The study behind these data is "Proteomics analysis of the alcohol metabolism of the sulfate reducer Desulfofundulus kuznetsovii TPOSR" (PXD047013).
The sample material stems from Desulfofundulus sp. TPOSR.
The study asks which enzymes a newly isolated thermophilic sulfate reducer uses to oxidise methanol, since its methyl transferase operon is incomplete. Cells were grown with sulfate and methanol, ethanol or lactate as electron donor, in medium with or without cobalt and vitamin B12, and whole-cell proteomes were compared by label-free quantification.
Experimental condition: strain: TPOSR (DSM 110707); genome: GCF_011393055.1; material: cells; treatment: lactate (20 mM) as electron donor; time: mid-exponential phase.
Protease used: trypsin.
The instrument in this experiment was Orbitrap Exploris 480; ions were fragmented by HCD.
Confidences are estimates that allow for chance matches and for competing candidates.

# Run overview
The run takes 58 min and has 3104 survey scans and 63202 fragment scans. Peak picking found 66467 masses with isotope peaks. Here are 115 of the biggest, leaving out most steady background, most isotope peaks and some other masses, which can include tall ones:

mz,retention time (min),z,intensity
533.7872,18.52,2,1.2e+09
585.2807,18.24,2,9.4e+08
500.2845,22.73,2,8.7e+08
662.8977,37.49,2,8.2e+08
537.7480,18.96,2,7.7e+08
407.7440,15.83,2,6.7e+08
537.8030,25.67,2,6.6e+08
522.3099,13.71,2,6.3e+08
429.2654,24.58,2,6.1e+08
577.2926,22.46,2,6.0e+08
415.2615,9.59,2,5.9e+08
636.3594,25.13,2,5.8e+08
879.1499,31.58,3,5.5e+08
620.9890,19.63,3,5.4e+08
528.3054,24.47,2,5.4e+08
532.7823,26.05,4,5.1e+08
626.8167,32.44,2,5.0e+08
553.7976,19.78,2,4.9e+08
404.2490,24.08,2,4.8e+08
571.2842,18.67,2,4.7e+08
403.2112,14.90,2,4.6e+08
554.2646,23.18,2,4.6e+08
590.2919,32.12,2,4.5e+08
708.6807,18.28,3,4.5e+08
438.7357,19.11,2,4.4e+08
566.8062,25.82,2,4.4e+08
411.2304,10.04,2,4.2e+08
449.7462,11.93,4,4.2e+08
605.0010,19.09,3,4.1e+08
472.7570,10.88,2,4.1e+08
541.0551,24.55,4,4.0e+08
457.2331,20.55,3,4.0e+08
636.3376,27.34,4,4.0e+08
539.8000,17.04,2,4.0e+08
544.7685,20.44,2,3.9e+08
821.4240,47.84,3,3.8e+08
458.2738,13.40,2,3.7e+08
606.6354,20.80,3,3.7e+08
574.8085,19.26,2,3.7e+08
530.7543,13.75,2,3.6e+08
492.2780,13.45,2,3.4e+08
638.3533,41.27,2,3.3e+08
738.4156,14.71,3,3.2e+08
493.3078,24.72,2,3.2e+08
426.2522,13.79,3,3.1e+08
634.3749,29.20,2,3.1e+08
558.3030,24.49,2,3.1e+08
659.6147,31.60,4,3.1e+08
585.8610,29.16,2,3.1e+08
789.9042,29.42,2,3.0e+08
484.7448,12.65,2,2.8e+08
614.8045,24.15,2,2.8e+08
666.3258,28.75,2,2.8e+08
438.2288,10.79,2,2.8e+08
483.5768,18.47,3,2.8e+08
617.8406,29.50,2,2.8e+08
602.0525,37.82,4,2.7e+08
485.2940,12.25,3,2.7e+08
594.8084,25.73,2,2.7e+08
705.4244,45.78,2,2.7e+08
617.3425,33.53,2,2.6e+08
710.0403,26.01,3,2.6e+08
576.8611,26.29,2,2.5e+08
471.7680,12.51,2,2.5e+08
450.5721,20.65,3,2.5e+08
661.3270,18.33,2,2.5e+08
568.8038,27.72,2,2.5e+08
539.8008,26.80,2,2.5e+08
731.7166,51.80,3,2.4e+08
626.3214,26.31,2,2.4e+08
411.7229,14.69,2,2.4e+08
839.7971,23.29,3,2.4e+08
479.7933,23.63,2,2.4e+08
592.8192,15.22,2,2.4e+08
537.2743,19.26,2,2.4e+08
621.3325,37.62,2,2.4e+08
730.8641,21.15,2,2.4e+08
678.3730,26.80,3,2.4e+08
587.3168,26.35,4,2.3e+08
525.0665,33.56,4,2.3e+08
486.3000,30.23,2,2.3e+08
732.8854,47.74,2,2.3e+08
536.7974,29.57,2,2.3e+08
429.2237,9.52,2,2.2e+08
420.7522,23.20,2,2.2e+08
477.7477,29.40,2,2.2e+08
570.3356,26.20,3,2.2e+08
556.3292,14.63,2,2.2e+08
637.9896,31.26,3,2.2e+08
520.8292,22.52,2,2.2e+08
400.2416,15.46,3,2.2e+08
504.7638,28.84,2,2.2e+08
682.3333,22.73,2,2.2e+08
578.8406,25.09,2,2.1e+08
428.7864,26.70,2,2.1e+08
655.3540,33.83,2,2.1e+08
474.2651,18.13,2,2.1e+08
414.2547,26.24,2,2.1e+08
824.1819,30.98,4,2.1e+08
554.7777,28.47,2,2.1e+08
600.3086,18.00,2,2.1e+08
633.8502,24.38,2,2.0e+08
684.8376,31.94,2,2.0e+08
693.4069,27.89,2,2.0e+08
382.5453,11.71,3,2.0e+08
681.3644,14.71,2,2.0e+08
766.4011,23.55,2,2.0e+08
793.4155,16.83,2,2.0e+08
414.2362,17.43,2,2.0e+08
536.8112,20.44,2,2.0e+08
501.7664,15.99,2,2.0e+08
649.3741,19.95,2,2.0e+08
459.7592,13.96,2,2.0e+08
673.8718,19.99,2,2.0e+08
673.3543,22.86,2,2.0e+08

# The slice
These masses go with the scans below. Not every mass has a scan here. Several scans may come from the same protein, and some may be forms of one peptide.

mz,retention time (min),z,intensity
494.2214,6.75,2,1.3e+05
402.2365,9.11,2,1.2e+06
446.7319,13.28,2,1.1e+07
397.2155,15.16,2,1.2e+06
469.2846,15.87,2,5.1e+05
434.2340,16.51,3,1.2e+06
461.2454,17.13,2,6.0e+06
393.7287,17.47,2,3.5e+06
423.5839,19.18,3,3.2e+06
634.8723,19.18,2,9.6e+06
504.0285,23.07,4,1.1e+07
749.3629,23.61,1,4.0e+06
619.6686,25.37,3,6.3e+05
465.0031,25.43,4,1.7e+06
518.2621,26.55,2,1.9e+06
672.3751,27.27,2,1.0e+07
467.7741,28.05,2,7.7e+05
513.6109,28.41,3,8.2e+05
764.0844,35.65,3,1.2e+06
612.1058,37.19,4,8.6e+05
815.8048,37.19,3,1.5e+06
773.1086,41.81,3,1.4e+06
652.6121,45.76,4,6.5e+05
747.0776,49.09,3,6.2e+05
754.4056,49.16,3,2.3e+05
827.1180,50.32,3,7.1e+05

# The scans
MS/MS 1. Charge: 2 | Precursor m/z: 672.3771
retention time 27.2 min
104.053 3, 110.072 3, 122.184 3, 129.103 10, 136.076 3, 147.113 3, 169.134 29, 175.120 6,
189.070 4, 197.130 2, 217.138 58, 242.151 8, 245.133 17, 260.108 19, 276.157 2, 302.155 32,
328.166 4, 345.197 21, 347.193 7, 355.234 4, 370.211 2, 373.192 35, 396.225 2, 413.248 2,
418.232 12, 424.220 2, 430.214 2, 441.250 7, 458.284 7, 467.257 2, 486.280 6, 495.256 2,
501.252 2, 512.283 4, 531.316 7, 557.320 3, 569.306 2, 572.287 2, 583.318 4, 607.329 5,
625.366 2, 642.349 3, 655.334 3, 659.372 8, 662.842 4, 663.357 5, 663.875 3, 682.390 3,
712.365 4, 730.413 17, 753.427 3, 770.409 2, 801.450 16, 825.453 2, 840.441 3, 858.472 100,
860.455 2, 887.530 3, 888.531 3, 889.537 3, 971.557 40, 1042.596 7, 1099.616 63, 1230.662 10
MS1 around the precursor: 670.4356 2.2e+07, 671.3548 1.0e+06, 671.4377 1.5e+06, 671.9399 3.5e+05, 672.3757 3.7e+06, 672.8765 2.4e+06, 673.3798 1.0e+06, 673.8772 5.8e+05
Ion assignments: 147.113 [y1] | 276.157 [y2] | 347.193 [y3] | 418.232 [y4] | 531.316 [y5] | 659.372 [y6] | 730.413 [y7] | 801.450 [y8] | 858.472 [y9] | 971.557 [y10] | 1042.596 [y11] | 1099.616 [y12] | 1230.662 [y13] | 245.133 [b2] | 302.155 [b3] | 373.192 [b4] | 486.280 [b5] | 129.103 [y1-H2O] | 642.349 [y6-NH3] | 217.138 [a2] | 345.197 [a4] | 458.284 [a5] | 189.070 [int. MG] | 242.151 [int. QL] | 260.108 [int. MGA] | 328.166 [int. GAAQ] | 104.053 [imm. M]
Top hit: IMGAIGAAQLAAEK (99%)

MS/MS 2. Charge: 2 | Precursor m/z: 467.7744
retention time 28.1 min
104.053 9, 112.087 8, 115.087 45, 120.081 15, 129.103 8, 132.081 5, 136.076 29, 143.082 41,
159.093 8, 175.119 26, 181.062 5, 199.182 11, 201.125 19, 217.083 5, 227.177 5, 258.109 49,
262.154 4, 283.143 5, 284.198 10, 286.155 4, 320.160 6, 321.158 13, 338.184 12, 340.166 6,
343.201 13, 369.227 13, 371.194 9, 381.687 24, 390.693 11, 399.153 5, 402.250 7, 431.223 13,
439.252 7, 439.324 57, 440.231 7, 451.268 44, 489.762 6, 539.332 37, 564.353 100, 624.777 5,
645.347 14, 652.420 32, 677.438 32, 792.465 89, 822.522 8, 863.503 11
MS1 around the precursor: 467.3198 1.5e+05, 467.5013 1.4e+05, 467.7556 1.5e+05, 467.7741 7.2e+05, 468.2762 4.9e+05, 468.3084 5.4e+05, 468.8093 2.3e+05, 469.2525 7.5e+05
Ion assignments: 175.119 [y1] | 338.184 [y2] | 451.268 [y3] | 564.353 [y4] | 677.438 [y5] | 792.465 [y6] | 863.503 [y7] | 143.082 [b2] | 258.109 [b3] | 371.194 [b4] | 321.158 [y2-NH3] | 115.087 [a2] | 343.201 [a4] | 199.182 [int. IL-CO] | 227.177 [int. IL] | 112.087 [imm. R-NH3] | 136.076 [imm. Y]
Top hit: AADILLYR (99%)

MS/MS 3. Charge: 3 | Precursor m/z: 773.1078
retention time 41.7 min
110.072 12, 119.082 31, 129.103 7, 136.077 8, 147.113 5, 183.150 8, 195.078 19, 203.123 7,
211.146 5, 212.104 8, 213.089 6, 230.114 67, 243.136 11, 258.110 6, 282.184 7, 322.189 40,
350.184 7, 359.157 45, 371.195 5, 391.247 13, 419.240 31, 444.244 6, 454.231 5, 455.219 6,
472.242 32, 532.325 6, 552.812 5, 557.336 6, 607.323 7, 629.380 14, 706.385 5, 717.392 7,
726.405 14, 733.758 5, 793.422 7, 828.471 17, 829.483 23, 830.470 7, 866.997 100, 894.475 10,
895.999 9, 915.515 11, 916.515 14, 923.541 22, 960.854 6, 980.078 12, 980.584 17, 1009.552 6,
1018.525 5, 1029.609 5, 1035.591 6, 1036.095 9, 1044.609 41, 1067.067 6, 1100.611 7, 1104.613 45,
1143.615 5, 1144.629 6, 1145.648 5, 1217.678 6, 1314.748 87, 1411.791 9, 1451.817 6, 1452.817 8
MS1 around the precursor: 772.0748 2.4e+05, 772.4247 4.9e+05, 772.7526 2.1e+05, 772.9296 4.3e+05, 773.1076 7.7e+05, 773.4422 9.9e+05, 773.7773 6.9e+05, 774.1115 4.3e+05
Ion assignments: 322.189 [y2] | 607.323 [y5] | 706.385 [y6] | 793.422 [y7] | 894.475 [y8] | 1104.613 [y10] | 552.812 [y10++] | 1217.678 [y11] | 1314.748 [y12] | 1451.817 [y13] | 726.405 [y13++] | 866.997 [y16++] | 923.541 [y17++] | 980.078 [y18++] | 1044.609 [y19++] | 230.114 [b2] | 359.157 [b3] | 472.242 [b4] | 1100.611 [b10] | 717.392 [y13-H2O++] | 1035.591 [y19-H2O++] | 1036.095 [y19-NH3++] | 212.104 [b2-H2O] | 213.089 [b2-NH3] | 454.231 [b4-H2O] | 455.219 [b4-NH3] | 183.150 [int. IP-CO] | 211.146 [int. IP] | 243.136 [int. EL] | 258.110 [int. QE] | 282.184 [int. PLA] | 371.195 [int. QEL] | 419.240 [int. PLAH] | 629.380 [int. PLAHPI] | 110.072 [imm. H] | 980.584 [y18++ isotope] | 1452.817 [y13 isotope]
Top hit: TQELIPLAHPIPLTSVAVDFR (99%)

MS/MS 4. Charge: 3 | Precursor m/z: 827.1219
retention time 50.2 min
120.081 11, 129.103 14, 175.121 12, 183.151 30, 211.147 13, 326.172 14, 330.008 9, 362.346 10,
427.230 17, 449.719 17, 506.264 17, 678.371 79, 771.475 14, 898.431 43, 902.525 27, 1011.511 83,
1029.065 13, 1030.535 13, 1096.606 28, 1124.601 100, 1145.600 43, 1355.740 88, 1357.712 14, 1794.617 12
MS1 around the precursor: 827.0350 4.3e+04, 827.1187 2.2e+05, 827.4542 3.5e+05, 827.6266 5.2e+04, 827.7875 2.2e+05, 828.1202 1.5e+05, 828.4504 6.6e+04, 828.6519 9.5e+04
Ion assignments: 175.121 [y1] | 771.475 [y6] | 902.525 [y7] | 1145.600 [y9] | 1355.740 [y11] | 678.371 [y11++] | 898.431 [b8] | 449.719 [b8++] | 1011.511 [b9] | 506.264 [b9++] | 1124.601 [b10] | 1096.606 [a10] | 183.151 [int. IP-CO] | 211.147 [int. IP] | 326.172 [int. PID]
Top hit: ASPERDIELIPIDQMEQLLIR (90%)

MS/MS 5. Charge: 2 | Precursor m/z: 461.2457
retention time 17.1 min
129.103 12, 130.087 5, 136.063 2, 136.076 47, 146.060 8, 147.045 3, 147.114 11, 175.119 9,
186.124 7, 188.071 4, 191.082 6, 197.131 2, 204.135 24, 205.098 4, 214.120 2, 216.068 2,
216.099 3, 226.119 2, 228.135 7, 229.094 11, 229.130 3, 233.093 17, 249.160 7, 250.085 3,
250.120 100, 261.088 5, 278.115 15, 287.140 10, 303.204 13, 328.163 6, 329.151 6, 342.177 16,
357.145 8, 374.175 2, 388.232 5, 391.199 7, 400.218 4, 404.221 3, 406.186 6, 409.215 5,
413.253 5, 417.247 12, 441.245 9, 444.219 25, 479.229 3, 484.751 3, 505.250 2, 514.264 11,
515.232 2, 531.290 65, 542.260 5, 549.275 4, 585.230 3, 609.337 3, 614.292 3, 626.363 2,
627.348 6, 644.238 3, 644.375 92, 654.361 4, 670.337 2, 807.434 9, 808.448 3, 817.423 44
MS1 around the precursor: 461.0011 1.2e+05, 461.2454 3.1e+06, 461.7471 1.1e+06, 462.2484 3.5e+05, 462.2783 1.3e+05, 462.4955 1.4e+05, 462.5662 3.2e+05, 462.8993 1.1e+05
Ion assignments: 147.114 [y1] | 204.135 [y2] | 303.204 [y3] | 417.247 [y4] | 531.290 [y5] | 644.375 [y6] | 807.434 [y7] | 404.221 [y7++] | 278.115 [b2] | 391.199 [b3] | 129.103 [y1-H2O] | 130.087 [y1-NH3] | 186.124 [y2-H2O] | 400.218 [y4-NH3] | 514.264 [y5-NH3] | 627.348 [y6-NH3] | 261.088 [b2-NH3] | 374.175 [b3-NH3] | 250.120 [a2] | 214.120 [int. NV] | 228.135 [int. LN] | 229.094 [int. NN] | 328.163 [int. NNV] | 342.177 [int. LNN] | 441.245 [int. LNNV] | 136.076 [imm. Y]
Top hit: NYLNNVGK (99%)

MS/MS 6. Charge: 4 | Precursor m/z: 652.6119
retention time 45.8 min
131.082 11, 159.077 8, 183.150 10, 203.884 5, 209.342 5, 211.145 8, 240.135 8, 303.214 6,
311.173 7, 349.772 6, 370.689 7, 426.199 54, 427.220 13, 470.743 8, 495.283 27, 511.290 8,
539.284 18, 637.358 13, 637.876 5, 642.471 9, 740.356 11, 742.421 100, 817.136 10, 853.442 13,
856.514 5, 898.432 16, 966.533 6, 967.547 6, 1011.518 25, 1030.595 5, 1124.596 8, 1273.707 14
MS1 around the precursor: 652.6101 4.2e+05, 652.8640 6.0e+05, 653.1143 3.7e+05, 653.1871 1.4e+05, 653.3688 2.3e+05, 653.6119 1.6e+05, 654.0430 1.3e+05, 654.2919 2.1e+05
Compared with scan 4, this peptide measures about 128.07 Da heavier. Recurring here: that scan's b8, b9 and b10. Moved by the same mass, divided by the ion's charge: that scan's y7 to 1030.595 (y8 here), y11++ to 742.421 (y12++ here).
Ion assignments: 303.214 [y2] | 642.471 [y5] | 1030.595 [y8] | 1273.707 [y10] | 637.358 [y10++] | 742.421 [y12++] | 495.283 [y12+++] | 817.136 [y20+++] | 159.077 [b2] | 898.432 [b8] | 1011.518 [b9] | 1124.596 [b10] | 131.082 [a2] | 183.150 [int. IP-CO] | 211.145 [int. IP] | 740.356 [int. PERDIE]
Top hit: ASPERDIELIPIDQMEQLLIRK (90%)

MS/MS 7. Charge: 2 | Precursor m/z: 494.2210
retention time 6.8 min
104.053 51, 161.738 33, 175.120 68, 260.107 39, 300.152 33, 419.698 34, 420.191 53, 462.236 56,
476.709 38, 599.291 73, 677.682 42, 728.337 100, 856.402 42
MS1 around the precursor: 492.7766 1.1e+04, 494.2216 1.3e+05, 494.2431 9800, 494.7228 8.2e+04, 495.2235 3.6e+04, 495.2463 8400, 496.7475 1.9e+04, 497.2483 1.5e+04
Ion assignments: 175.120 [y1] | 462.236 [y4] | 599.291 [y5] | 300.152 [y5++] | 728.337 [y6] | 856.402 [y7] | 260.107 [b2] | 419.698 [y7-H2O++] | 420.191 [y7-NH3++] | 104.053 [imm. M]
Top hit: MQEHATDR (99%)

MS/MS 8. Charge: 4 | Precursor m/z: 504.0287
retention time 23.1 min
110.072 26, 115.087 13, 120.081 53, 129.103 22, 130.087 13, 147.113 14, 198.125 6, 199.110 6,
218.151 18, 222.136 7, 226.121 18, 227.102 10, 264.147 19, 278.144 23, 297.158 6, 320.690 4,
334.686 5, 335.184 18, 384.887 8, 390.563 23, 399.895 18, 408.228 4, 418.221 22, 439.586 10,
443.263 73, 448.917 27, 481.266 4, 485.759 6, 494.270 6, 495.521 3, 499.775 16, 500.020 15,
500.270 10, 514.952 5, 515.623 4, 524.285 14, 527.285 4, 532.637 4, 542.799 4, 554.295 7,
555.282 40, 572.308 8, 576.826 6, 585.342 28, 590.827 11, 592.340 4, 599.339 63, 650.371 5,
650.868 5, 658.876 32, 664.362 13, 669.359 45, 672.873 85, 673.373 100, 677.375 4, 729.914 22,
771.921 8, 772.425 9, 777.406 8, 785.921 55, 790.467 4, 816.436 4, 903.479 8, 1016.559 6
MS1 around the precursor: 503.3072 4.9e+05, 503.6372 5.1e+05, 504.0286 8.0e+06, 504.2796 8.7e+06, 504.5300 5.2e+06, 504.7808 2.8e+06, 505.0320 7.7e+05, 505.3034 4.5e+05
Ion assignments: 147.113 [y1] | 218.151 [y2] | 443.263 [y4] | 222.136 [y4++] | 572.308 [y5] | 669.359 [y6] | 335.184 [y6++] | 816.436 [y7] | 673.373 [y11++] | 729.914 [y12++] | 532.637 [y13+++] | 418.221 [b3] | 555.282 [b4] | 278.144 [b4++] | 334.686 [b5++] | 494.270 [b7++] | 542.799 [b8++] | 599.339 [b9++] | 399.895 [b9+++] | 672.873 [b10++] | 448.917 [b10+++] | 481.266 [b11+++] | 785.921 [b12++] | 524.285 [b12+++] | 129.103 [y1-H2O] | 130.087 [y1-NH3] | 554.295 [y5-H2O] | 485.759 [b7-NH3++] | 590.827 [b9-NH3++] | 664.362 [b10-NH3++] | 777.406 [b12-NH3++] | 527.285 [a4] | 499.775 [parent-NH3++++] | 198.125 [int. PQ-CO] | 199.110 [int. PE-CO] | 226.121 [int. PQ] | 227.102 [int. PE] | 297.158 [int. PQA] | 110.072 [imm. H] | 120.081 [imm. F]
Top hit: RFNHLYRPIFPEPQAK (99%)

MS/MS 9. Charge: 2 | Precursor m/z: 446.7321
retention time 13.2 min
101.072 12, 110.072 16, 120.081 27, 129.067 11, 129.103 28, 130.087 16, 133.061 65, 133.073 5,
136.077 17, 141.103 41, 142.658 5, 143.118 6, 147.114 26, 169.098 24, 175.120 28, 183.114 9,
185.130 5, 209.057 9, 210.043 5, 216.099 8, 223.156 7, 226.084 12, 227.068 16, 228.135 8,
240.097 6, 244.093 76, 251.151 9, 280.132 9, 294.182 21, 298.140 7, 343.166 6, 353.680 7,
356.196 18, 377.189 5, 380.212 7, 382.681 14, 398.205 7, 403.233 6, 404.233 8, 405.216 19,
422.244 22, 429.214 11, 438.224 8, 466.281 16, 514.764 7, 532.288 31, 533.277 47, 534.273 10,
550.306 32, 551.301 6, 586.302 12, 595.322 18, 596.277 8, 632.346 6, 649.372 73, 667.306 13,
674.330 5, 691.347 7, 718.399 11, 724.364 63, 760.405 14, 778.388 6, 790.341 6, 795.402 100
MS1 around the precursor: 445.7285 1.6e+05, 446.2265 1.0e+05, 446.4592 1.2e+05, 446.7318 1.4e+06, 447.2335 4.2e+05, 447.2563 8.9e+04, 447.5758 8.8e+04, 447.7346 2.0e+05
Ion assignments: 147.114 [y1] | 294.182 [y2] | 422.244 [y3] | 550.306 [y4] | 649.372 [y5] | 244.093 [b2] | 343.166 [b3] | 129.103 [y1-H2O] | 130.087 [y1-NH3] | 404.233 [y3-H2O] | 405.216 [y3-NH3] | 532.288 [y4-H2O] | 533.277 [y4-NH3] | 632.346 [y5-NH3] | 760.405 [y6-NH3] | 226.084 [b2-H2O] | 227.068 [b2-NH3] | 216.099 [a2] | 438.224 [parent-NH3++] | 356.196 [int. QVQ] | 101.072 [imm. Q] | 120.081 [imm. F]
Top hit: DQVQQFK (98%)

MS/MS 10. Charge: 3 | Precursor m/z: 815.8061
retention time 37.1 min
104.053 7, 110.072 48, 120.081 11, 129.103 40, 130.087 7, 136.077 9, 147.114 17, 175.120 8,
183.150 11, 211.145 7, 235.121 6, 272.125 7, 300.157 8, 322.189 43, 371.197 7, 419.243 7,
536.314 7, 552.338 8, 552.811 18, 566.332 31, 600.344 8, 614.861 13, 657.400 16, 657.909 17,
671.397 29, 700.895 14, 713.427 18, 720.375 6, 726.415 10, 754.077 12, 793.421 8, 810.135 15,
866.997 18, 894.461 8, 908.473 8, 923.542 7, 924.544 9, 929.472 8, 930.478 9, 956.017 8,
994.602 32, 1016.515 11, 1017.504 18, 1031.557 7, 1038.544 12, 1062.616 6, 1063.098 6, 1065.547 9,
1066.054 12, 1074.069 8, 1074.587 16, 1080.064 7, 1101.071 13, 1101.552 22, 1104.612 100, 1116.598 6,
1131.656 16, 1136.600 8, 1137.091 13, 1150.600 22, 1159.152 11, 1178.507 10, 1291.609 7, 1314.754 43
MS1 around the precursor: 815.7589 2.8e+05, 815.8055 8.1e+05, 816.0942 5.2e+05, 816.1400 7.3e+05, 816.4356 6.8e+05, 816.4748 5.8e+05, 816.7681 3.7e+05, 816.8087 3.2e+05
Relative to scan 3, this peptide measures about 128.09 Da heavier. Recurring here: scan 3's y7, y8, y10, y10++, y12, y13++, y16++ and y17++. Moved by the same mass: scan 3's b4 to 600.344 (b5 here).
Ion assignments: 175.120 [y1] | 322.189 [y2] | 793.421 [y7] | 894.461 [y8] | 1104.612 [y10] | 552.811 [y10++] | 1314.754 [y12] | 726.415 [y13++] | 866.997 [y16++] | 923.542 [y17++] | 1159.152 [y21++] | 600.344 [b5] | 713.427 [b6] | 994.602 [b9] | 1131.656 [b10] | 566.332 [b10++] | 614.861 [b11++] | 671.397 [b12++] | 1062.616 [b20++] | 235.121 [b4-H2O++] | 810.135 [parent-NH3+++] | 183.150 [int. IP-CO] | 211.145 [int. IP] | 371.197 [int. QEL] | 419.243 [int. PLAH] | 110.072 [imm. H] | 120.081 [imm. F]
Top hit: KTQELIPLAHPIPLTSVAVDFR (99%)

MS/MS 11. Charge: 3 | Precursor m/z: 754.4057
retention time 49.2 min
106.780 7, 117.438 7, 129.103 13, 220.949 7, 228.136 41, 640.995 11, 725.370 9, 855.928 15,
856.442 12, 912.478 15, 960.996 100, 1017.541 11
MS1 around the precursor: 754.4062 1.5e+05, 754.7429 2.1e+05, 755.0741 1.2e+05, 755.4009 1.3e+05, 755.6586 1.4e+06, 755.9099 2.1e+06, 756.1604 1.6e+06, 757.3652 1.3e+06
Ion assignments: 855.928 [y15++] | 912.478 [y16++] | 960.996 [y17++] | 1017.541 [y18++] | 228.136 [b2]
Top hit: LNIPIEQFGELALQSTNPVR plus a sodium ion in place of a proton (+21.982 Da), site not determined (40%)

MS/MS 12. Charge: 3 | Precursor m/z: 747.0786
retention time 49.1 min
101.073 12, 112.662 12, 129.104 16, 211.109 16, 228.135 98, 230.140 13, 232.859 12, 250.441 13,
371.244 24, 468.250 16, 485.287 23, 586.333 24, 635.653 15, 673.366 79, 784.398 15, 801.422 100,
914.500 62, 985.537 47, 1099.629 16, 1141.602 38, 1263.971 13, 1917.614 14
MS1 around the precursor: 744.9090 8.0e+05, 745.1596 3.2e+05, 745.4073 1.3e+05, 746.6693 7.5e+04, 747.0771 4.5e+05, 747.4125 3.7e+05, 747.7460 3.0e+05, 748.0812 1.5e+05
Ion assignments: 371.244 [y3] | 485.287 [y4] | 586.333 [y5] | 673.366 [y6] | 801.422 [y7] | 914.500 [y8] | 985.537 [y9] | 228.135 [b2] | 1141.602 [b10] | 468.250 [y4-NH3] | 784.398 [y7-NH3] | 211.109 [b2-NH3] | 101.073 [imm. Q]
Top hit: LNIPIEQFGELALQSTNPVR (90%)

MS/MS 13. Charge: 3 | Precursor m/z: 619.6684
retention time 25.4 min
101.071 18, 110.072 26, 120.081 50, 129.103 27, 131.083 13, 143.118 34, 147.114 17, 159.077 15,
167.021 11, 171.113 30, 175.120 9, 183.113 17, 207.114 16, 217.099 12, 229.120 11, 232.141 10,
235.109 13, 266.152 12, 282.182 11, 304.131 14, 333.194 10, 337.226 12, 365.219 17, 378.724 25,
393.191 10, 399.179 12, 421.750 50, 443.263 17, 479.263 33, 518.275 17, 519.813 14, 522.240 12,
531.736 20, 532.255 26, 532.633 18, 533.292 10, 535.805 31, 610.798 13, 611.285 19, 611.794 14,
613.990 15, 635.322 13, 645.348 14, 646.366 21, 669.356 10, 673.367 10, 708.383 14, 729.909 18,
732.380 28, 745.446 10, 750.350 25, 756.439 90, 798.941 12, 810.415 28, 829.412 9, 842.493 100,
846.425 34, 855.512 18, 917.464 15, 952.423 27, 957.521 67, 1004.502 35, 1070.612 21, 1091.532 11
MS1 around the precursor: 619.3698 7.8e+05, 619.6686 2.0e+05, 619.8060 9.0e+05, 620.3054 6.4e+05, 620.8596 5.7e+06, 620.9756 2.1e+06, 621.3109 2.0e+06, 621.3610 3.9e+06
Compared with scan 8, this peptide measures about 156.10 Da lighter. The peaks in common include that scan's y1, y4, y6, y11++, y12++ and y13+++. Shifted by that mass: scan 8's b4 to 399.179 (b3 here).
Ion assignments: 147.114 [y1] | 443.263 [y4] | 669.356 [y6] | 673.367 [y11++] | 729.909 [y12++] | 532.633 [y13+++] | 399.179 [b3] | 129.103 [y1-H2O] | 613.990 [parent-NH3+++] | 101.071 [imm. Q] | 110.072 [imm. H] | 120.081 [imm. F]
Top hit: FNHLYRPIFPEPQAK (90%)

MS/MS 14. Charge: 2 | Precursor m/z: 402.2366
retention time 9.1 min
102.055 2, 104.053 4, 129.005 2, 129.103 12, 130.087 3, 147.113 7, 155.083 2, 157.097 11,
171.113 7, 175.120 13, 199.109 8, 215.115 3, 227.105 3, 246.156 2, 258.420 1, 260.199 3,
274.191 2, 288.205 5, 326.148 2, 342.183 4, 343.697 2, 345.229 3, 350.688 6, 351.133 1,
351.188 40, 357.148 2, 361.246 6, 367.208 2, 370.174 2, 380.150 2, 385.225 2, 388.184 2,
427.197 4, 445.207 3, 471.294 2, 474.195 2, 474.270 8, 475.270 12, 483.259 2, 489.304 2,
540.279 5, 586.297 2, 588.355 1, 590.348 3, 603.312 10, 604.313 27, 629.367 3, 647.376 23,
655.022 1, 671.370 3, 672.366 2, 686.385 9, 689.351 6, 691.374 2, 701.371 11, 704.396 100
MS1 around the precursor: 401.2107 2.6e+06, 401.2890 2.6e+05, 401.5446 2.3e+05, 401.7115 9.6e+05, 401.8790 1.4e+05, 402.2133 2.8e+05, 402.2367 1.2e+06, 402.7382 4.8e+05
Ion assignments: 147.113 [y1] | 260.199 [y2] | 361.246 [y3] | 489.304 [y4] | 590.348 [y5] | 647.376 [y6] | 704.396 [y7] | 157.097 [b2] | 130.087 [y1-NH3] | 471.294 [y4-H2O] | 629.367 [y6-H2O] | 686.385 [y7-H2O] | 343.697 [y7-H2O++] | 129.103 [a2] | 388.184 [int. GTQT]
Top hit: VGGTQTIK (99%)

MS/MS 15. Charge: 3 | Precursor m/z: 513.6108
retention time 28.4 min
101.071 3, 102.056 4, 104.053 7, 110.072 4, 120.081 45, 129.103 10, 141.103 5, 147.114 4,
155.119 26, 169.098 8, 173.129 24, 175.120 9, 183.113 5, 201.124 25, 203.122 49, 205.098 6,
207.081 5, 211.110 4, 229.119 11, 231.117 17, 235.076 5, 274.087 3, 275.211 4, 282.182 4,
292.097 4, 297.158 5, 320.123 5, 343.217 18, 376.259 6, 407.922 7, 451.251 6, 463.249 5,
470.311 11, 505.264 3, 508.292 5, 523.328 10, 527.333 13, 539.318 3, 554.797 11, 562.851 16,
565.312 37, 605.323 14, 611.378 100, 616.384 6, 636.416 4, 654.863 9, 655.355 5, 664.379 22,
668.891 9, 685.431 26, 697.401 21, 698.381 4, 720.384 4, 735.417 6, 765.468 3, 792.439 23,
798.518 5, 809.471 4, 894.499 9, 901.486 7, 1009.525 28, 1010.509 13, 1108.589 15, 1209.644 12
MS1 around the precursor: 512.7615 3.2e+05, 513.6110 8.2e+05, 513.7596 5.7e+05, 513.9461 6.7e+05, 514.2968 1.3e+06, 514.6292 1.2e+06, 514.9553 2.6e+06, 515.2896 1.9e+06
Ion assignments: 147.114 [y1] | 275.211 [y2] | 376.259 [y3] | 523.328 [y4] | 765.468 [y6] | 894.499 [y7] | 1009.525 [y8] | 505.264 [y8++] | 1108.589 [y9] | 554.797 [y9++] | 1209.644 [y10] | 605.323 [y10++] | 654.863 [y11++] | 720.384 [y12++] | 231.117 [b2] | 129.103 [y1-H2O] | 203.122 [a2] | 102.056 [imm. E] | 104.053 [imm. M] | 120.081 [imm. F]
Top hit: VMVTVDEE[Methyl]VFTKK (50%); else VMVTVDE[Methyl]EVFTKK (15%)

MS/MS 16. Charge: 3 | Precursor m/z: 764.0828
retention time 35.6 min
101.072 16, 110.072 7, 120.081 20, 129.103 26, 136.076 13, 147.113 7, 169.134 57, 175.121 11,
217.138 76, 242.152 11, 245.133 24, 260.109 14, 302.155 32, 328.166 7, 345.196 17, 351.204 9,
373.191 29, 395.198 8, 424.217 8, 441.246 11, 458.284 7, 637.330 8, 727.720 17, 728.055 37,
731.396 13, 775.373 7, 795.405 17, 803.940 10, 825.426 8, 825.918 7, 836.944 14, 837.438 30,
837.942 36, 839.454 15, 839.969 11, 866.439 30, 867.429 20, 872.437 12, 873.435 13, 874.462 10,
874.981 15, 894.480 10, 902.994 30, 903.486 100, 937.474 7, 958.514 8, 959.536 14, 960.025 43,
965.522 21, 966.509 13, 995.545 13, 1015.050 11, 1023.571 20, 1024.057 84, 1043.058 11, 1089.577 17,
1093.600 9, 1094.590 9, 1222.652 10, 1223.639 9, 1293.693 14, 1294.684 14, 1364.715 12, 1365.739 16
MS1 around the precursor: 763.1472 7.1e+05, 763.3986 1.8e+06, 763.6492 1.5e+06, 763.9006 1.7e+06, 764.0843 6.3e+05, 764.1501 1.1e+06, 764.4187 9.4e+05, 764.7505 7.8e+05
Compared with scan 1, this peptide measures about 946.49 Da heavier. The peaks in common include that scan's b2, b3, b4 and y1. Moved by the same mass: that scan's y2 to 1222.652 (y12 here), y3 to 1293.693 (y13 here), y4 to 1364.715 (y14 here).
Ion assignments: 147.113 [y1] | 351.204 [y3] | 637.330 [y6] | 795.405 [y8] | 866.439 [y9] | 965.522 [y10] | 1093.600 [y11] | 1222.652 [y12] | 1293.693 [y13] | 1364.715 [y14] | 874.462 [y18++] | 902.994 [y19++] | 959.536 [y20++] | 1023.571 [y22++] | 245.133 [b2] | 302.155 [b3] | 373.191 [b4] | 129.103 [y1-H2O] | 894.480 [y19-NH3++] | 1015.050 [y22-NH3++] | 217.138 [a2] | 345.196 [a4] | 242.152 [int. GAI] | 260.109 [int. MGA] | 328.166 [int. GAAQ] | 101.072 [imm. Q] | 120.081 [imm. F]
Top hit: IMGAIGAAQLAAEKVAGTGQTGFK (99%)

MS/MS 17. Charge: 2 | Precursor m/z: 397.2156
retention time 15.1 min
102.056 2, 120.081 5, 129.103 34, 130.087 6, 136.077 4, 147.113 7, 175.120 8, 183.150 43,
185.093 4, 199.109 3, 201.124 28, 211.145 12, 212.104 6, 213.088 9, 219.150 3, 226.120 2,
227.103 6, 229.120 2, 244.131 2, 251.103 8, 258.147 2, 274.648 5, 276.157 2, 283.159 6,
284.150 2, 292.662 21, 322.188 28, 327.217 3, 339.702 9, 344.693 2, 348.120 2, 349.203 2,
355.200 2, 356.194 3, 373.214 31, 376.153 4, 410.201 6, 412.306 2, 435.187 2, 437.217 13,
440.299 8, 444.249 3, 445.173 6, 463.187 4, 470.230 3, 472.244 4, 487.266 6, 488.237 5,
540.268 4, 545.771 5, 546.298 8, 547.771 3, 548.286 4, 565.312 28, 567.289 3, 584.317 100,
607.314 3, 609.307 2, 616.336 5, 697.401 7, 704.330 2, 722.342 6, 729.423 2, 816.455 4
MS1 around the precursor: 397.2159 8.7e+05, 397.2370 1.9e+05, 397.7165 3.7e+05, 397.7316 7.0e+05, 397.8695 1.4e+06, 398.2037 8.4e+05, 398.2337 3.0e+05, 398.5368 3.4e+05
Ion assignments: 175.120 [y1] | 322.188 [y2] | 437.217 [y3] | 258.147 [b3] | 472.244 [b5] | 344.693 [y6-H2O++] | 444.249 [a5] | 120.081 [imm. F]
Top hit: SVAVDFR (60%)

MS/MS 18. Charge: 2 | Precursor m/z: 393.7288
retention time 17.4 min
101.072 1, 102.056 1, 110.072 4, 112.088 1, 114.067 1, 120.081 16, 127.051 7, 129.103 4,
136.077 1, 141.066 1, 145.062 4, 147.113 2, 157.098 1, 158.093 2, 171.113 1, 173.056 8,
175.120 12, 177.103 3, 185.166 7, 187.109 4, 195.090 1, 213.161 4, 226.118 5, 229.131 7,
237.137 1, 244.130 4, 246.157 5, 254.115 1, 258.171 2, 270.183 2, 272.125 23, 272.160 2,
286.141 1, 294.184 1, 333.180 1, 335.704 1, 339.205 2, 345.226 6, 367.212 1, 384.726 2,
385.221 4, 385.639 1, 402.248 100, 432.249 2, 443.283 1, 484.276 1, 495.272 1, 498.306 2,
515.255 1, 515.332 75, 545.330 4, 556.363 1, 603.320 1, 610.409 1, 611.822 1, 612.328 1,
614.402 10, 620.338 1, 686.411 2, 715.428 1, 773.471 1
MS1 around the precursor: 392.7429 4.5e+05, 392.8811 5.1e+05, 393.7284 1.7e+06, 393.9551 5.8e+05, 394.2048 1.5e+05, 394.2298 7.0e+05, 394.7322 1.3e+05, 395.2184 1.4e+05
Ion assignments: 175.120 [y1] | 246.157 [y2] | 345.226 [y3] | 402.248 [y4] | 515.332 [y5] | 258.171 [y5++] | 614.402 [y6] | 173.056 [b2] | 272.125 [b3] | 158.093 [y1-NH3] | 229.131 [y2-NH3] | 498.306 [y5-NH3] | 254.115 [b3-H2O] | 145.062 [a2] | 244.130 [a3] | 384.726 [parent-H2O++] | 129.103 [int. GV-CO] | 157.098 [int. GV] | 171.113 [int. LG] | 185.166 [int. VL-CO] | 213.161 [int. VL] | 270.183 [int. VLG] | 112.088 [imm. R-NH3]
Top hit: GDVLGVAR (95%)

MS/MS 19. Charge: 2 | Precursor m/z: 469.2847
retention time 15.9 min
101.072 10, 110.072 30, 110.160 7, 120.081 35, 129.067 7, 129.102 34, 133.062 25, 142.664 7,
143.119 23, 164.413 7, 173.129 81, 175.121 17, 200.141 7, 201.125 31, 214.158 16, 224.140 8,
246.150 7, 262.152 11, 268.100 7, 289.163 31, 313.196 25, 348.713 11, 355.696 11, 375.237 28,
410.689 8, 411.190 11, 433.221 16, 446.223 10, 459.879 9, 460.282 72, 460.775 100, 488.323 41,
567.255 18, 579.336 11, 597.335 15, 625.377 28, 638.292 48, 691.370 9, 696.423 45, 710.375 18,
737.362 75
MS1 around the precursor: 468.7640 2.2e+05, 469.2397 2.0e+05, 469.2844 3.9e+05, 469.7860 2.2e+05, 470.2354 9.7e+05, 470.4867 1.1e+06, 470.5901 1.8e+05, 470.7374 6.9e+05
Ion assignments: 175.121 [y1] | 262.152 [y2] | 375.237 [y3] | 488.323 [y4] | 625.377 [y5] | 313.196 [y5++] | 696.423 [y6] | 348.713 [y6++] | 224.140 [b2-H2O] | 433.221 [b4-NH3] | 101.072 [a1] | 214.158 [a2] | 460.282 [parent-H2O++] | 460.775 [parent-NH3++] | 173.129 [int. IS-CO] | 201.125 [int. IS] | 110.072 [imm. H]
Top hit: QLAHLISR (99%)

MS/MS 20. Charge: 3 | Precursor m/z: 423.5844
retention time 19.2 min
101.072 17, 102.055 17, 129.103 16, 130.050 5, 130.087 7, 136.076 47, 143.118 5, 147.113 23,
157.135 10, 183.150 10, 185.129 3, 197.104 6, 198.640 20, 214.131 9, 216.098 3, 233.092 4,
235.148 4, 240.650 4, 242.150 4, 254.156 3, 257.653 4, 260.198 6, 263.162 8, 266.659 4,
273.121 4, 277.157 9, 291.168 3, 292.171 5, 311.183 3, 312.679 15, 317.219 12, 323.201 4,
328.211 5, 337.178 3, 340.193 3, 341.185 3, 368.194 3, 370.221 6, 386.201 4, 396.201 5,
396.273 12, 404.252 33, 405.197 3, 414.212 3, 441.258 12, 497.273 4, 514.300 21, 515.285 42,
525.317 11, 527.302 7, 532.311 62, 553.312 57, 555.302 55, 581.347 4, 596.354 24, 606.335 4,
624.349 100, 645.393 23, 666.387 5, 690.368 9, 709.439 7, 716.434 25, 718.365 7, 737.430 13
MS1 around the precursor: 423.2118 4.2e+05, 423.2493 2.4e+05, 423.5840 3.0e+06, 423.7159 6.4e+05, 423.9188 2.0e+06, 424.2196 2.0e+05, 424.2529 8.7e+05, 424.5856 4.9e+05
Ion assignments: 147.113 [y1] | 260.198 [y2] | 317.219 [y3] | 404.252 [y4] | 532.311 [y5] | 266.659 [y5++] | 645.393 [y6] | 323.201 [y6++] | 716.434 [y7] | 214.131 [b2] | 311.183 [b3] | 553.312 [b5] | 277.157 [b5++] | 624.349 [b6] | 312.679 [b6++] | 737.430 [b7] | 129.103 [y1-H2O] | 130.087 [y1-NH3] | 514.300 [y5-H2O] | 515.285 [y5-NH3] | 257.653 [y5-H2O++] | 197.104 [b2-NH3] | 606.335 [b6-H2O] | 525.317 [a5] | 596.354 [a6] | 709.439 [a7] | 157.135 [int. AI-CO] | 185.129 [int. AI] | 216.098 [int. QS] | 242.150 [int. IQ] | 273.121 [int. QSG] | 101.072 [imm. Q] | 102.055 [imm. E]
Top hit: GRPIEAIQSGLK (99%)

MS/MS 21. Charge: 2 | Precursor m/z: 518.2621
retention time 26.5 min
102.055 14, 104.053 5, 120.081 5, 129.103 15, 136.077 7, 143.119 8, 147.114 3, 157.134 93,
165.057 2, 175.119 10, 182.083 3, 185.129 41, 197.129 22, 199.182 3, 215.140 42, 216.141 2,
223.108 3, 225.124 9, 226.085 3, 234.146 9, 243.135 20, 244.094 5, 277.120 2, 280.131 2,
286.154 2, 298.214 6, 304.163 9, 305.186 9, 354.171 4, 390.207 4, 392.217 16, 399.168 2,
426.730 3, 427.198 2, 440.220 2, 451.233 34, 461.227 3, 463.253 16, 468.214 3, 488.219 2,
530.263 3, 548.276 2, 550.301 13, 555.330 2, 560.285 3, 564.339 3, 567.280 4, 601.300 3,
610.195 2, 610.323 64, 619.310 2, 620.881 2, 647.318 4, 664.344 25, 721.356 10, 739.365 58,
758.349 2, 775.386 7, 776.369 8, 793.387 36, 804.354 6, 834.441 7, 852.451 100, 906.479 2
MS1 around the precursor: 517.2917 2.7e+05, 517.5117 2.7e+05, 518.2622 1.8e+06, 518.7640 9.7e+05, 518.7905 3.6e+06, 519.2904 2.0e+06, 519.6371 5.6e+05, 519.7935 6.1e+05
Ion assignments: 175.119 [y1] | 304.163 [y2] | 451.233 [y3] | 550.301 [y4] | 664.344 [y5] | 793.387 [y6] | 906.479 [y7] | 243.135 [b2] | 286.154 [y2-H2O] | 647.318 [y5-NH3] | 225.124 [b2-H2O] | 354.171 [b3-H2O] | 468.214 [b4-H2O] | 567.280 [b5-H2O] | 102.055 [a1] | 215.140 [a2] | 120.081 [imm. F] | 216.141 [a2 isotope]
Top hit: ELENVFER (99%)
Probably co-isolated: AILEFASASK (2+, m/z 518.79): 147.114 [y1] | 185.129 [b2] | 234.146 [y2] | 298.214 [b3] | 305.186 [y3] | 392.217 [y4] | 463.253 [y5] | 610.323 [y6] | 739.365 [y7] | 852.451 [y8]

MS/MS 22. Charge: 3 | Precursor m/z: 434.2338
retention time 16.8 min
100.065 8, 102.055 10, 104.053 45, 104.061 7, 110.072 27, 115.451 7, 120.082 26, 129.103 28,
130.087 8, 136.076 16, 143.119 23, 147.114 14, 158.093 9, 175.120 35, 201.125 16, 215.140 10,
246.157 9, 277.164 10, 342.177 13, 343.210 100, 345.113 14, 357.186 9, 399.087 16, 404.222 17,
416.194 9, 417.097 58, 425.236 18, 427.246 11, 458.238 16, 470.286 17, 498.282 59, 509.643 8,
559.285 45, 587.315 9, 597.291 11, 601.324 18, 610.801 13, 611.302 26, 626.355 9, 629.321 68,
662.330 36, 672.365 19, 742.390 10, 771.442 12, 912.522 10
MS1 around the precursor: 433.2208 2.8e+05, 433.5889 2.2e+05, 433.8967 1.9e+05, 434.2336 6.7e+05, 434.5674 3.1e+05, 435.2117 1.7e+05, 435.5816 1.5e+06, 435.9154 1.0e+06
Ion assignments: 175.120 [y1] | 246.157 [y2] | 343.210 [y3] | 458.238 [y4] | 559.285 [y5] | 672.365 [y6] | 427.246 [b4] | 498.282 [b5] | 629.321 [b6] | 158.093 [y1-NH3] | 611.302 [b6-H2O] | 470.286 [a5] | 601.324 [a6] | 215.140 [int. IT] | 104.053 [imm. M]
Top hit: GRVNAMITDPAR (99%)

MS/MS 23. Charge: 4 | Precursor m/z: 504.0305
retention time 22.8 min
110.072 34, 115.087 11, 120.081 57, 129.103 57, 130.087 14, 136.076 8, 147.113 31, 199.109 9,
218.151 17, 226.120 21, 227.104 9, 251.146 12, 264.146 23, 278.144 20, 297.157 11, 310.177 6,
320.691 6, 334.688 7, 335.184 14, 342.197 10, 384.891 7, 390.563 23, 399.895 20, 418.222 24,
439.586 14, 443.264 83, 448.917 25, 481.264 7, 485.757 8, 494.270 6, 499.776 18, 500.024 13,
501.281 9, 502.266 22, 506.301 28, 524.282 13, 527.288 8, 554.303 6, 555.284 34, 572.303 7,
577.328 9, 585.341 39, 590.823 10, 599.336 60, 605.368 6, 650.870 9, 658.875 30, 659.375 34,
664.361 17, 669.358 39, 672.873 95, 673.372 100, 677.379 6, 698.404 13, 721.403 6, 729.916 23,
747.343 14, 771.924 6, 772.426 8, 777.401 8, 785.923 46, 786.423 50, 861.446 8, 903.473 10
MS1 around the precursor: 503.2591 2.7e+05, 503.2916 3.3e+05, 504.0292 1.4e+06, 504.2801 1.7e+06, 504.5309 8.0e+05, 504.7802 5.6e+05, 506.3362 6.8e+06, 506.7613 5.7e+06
Same precursor as scan 8 and at about the same time. Recurring here: scan 8's y1, y2, y4, y5, y6, y6++, y11++ and y12++.
Ion assignments: 147.113 [y1] | 218.151 [y2] | 443.264 [y4] | 572.303 [y5] | 669.358 [y6] | 335.184 [y6++] | 673.372 [y11++] | 729.916 [y12++] | 418.222 [b3] | 555.284 [b4] | 278.144 [b4++] | 334.688 [b5++] | 494.270 [b7++] | 599.336 [b9++] | 399.895 [b9+++] | 672.873 [b10++] | 448.917 [b10+++] | 721.403 [b11++] | 481.264 [b11+++] | 785.923 [b12++] | 524.282 [b12+++] | 129.103 [y1-H2O] | 130.087 [y1-NH3] | 554.303 [y5-H2O] | 485.757 [b7-NH3++] | 590.823 [b9-NH3++] | 664.361 [b10-NH3++] | 777.401 [b12-NH3++] | 527.288 [a4] | 499.776 [parent-NH3++++] | 199.109 [int. PE-CO] | 226.120 [int. PQ] | 227.104 [int. PE] | 297.157 [int. PQA] | 110.072 [imm. H] | 120.081 [imm. F] | 136.076 [imm. Y] | 500.024 [parent-NH3++++ isotope] | 786.423 [b12++ isotope]
Top hit: RFNHLYRPIFPEPQAK (99%)

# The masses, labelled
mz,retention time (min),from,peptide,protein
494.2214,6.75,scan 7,MQEHATDR,LAO/AO transport system kinase (A0A1M6CJP0)
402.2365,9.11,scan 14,VGGTQTIK,PAS domain S-box-containing protein (A0A1M6BKA0)
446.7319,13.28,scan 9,DQVQQFK,Tryptophan--tRNA ligase (A0A1M6HEV4)
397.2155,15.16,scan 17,SVAVDFR (uncertain),"moaC, if the peptide is right"
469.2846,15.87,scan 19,QLAHLISR,LAO/AO transport system kinase (A0A1M6CJP0)
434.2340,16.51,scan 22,GRVNAMITDPAR,Tryptophan--tRNA ligase (A0A1M6HEV4)
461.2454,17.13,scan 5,NYLNNVGK,"CoA-substrate-specific enzyme activase, putative (A0A1M6LK93)"
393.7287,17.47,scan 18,GDVLGVAR,moaC
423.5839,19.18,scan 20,GRPIEAIQSGLK,"CoA-substrate-specific enzyme activase, putative (A0A1M6LK93)"
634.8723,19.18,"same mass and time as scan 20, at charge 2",GRPIEAIQSGLK,"CoA-substrate-specific enzyme activase, putative (A0A1M6LK93)"
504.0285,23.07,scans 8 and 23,RFNHLYRPIFPEPQAK,Tryptophan--tRNA ligase (A0A1M6HEV4)
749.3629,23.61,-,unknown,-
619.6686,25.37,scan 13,FNHLYRPIFPEPQAK,Tryptophan--tRNA ligase (A0A1M6HEV4)
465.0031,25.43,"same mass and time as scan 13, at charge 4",FNHLYRPIFPEPQAK,Tryptophan--tRNA ligase (A0A1M6HEV4)
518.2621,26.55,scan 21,ELENVFER,PAS domain S-box-containing protein (A0A1M6BKA0)
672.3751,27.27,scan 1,IMGAIGAAQLAAEK,"CoA-substrate-specific enzyme activase, putative (A0A1M6LK93)"
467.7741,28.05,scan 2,AADILLYR,Tryptophan--tRNA ligase (A0A1M6HEV4)
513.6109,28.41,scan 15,VMVTVDEE[Methyl]VFTKK (uncertain),"PAS domain S-box-containing protein (A0A1M6BKA0), if the peptide is right"
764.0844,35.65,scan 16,IMGAIGAAQLAAEKVAGTGQTGFK,"CoA-substrate-specific enzyme activase, putative (A0A1M6LK93)"
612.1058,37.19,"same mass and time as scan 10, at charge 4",KTQELIPLAHPIPLTSVAVDFR,moaC
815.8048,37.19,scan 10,KTQELIPLAHPIPLTSVAVDFR,moaC
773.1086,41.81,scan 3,TQELIPLAHPIPLTSVAVDFR,moaC
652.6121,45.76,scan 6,ASPERDIELIPIDQMEQLLIRK,PAS domain S-box-containing protein (A0A1M6BKA0)
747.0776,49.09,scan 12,LNIPIEQFGELALQSTNPVR,"CoA-substrate-specific enzyme activase, putative (A0A1M6LK93)"
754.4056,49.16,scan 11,"LNIPIEQFGELALQSTNPVR plus a sodium ion in place of a proton (+21.982 Da), site not determined (only a guess)","CoA-substrate-specific enzyme activase, putative (A0A1M6LK93), if the peptide is right"
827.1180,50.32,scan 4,ASPERDIELIPIDQMEQLLIR,PAS domain S-box-containing protein (A0A1M6BKA0)

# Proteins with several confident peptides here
- Scans 1, 5, 12, 16 and 20: 5 peptides of CoA-substrate-specific enzyme activase, putative (SAMN02745219_03170, A0A1M6LK93, Desulfofundulus thermosubterraneus). These scans cover residues 35-46, 143-162, 199-206 and 246-269 of its 317 residues. Scan 11 may belong here too.
- Scans 2, 8, 9, 13, 22 and 23: 5 peptides of Tryptophan--tRNA ligase (SAMN02745219_01995, A0A1M6HEV4, Desulfofundulus thermosubterraneus). These scans cover residues 112-118, 137-144, 167-182 and 216-227 of its 327 residues.
- Scans 3, 10 and 18: 3 peptides of Cyclic pyranopterin monophosphate synthase (moaC, A0A1M6ACD7, Desulfofundulus thermosubterraneus). These scans cover residues 57-64 and 73-94 of its 168 residues. Scan 17 may belong here too.
- Scans 4, 6, 14 and 21: 4 peptides of PAS domain S-box-containing protein (SAMN02745219_00425, A0A1M6BKA0, Desulfofundulus thermosubterraneus). These scans cover residues 381-388, 476-483 and 507-528 of its 568 residues. Scan 15 may belong here too.
- Scans 7 and 19: 2 peptides of LAO/AO transport system kinase (SAMN02745219_00705, A0A1M6CJP0, Desulfofundulus thermosubterraneus). These scans cover residues 98-105 and 269-276 of its 314 residues.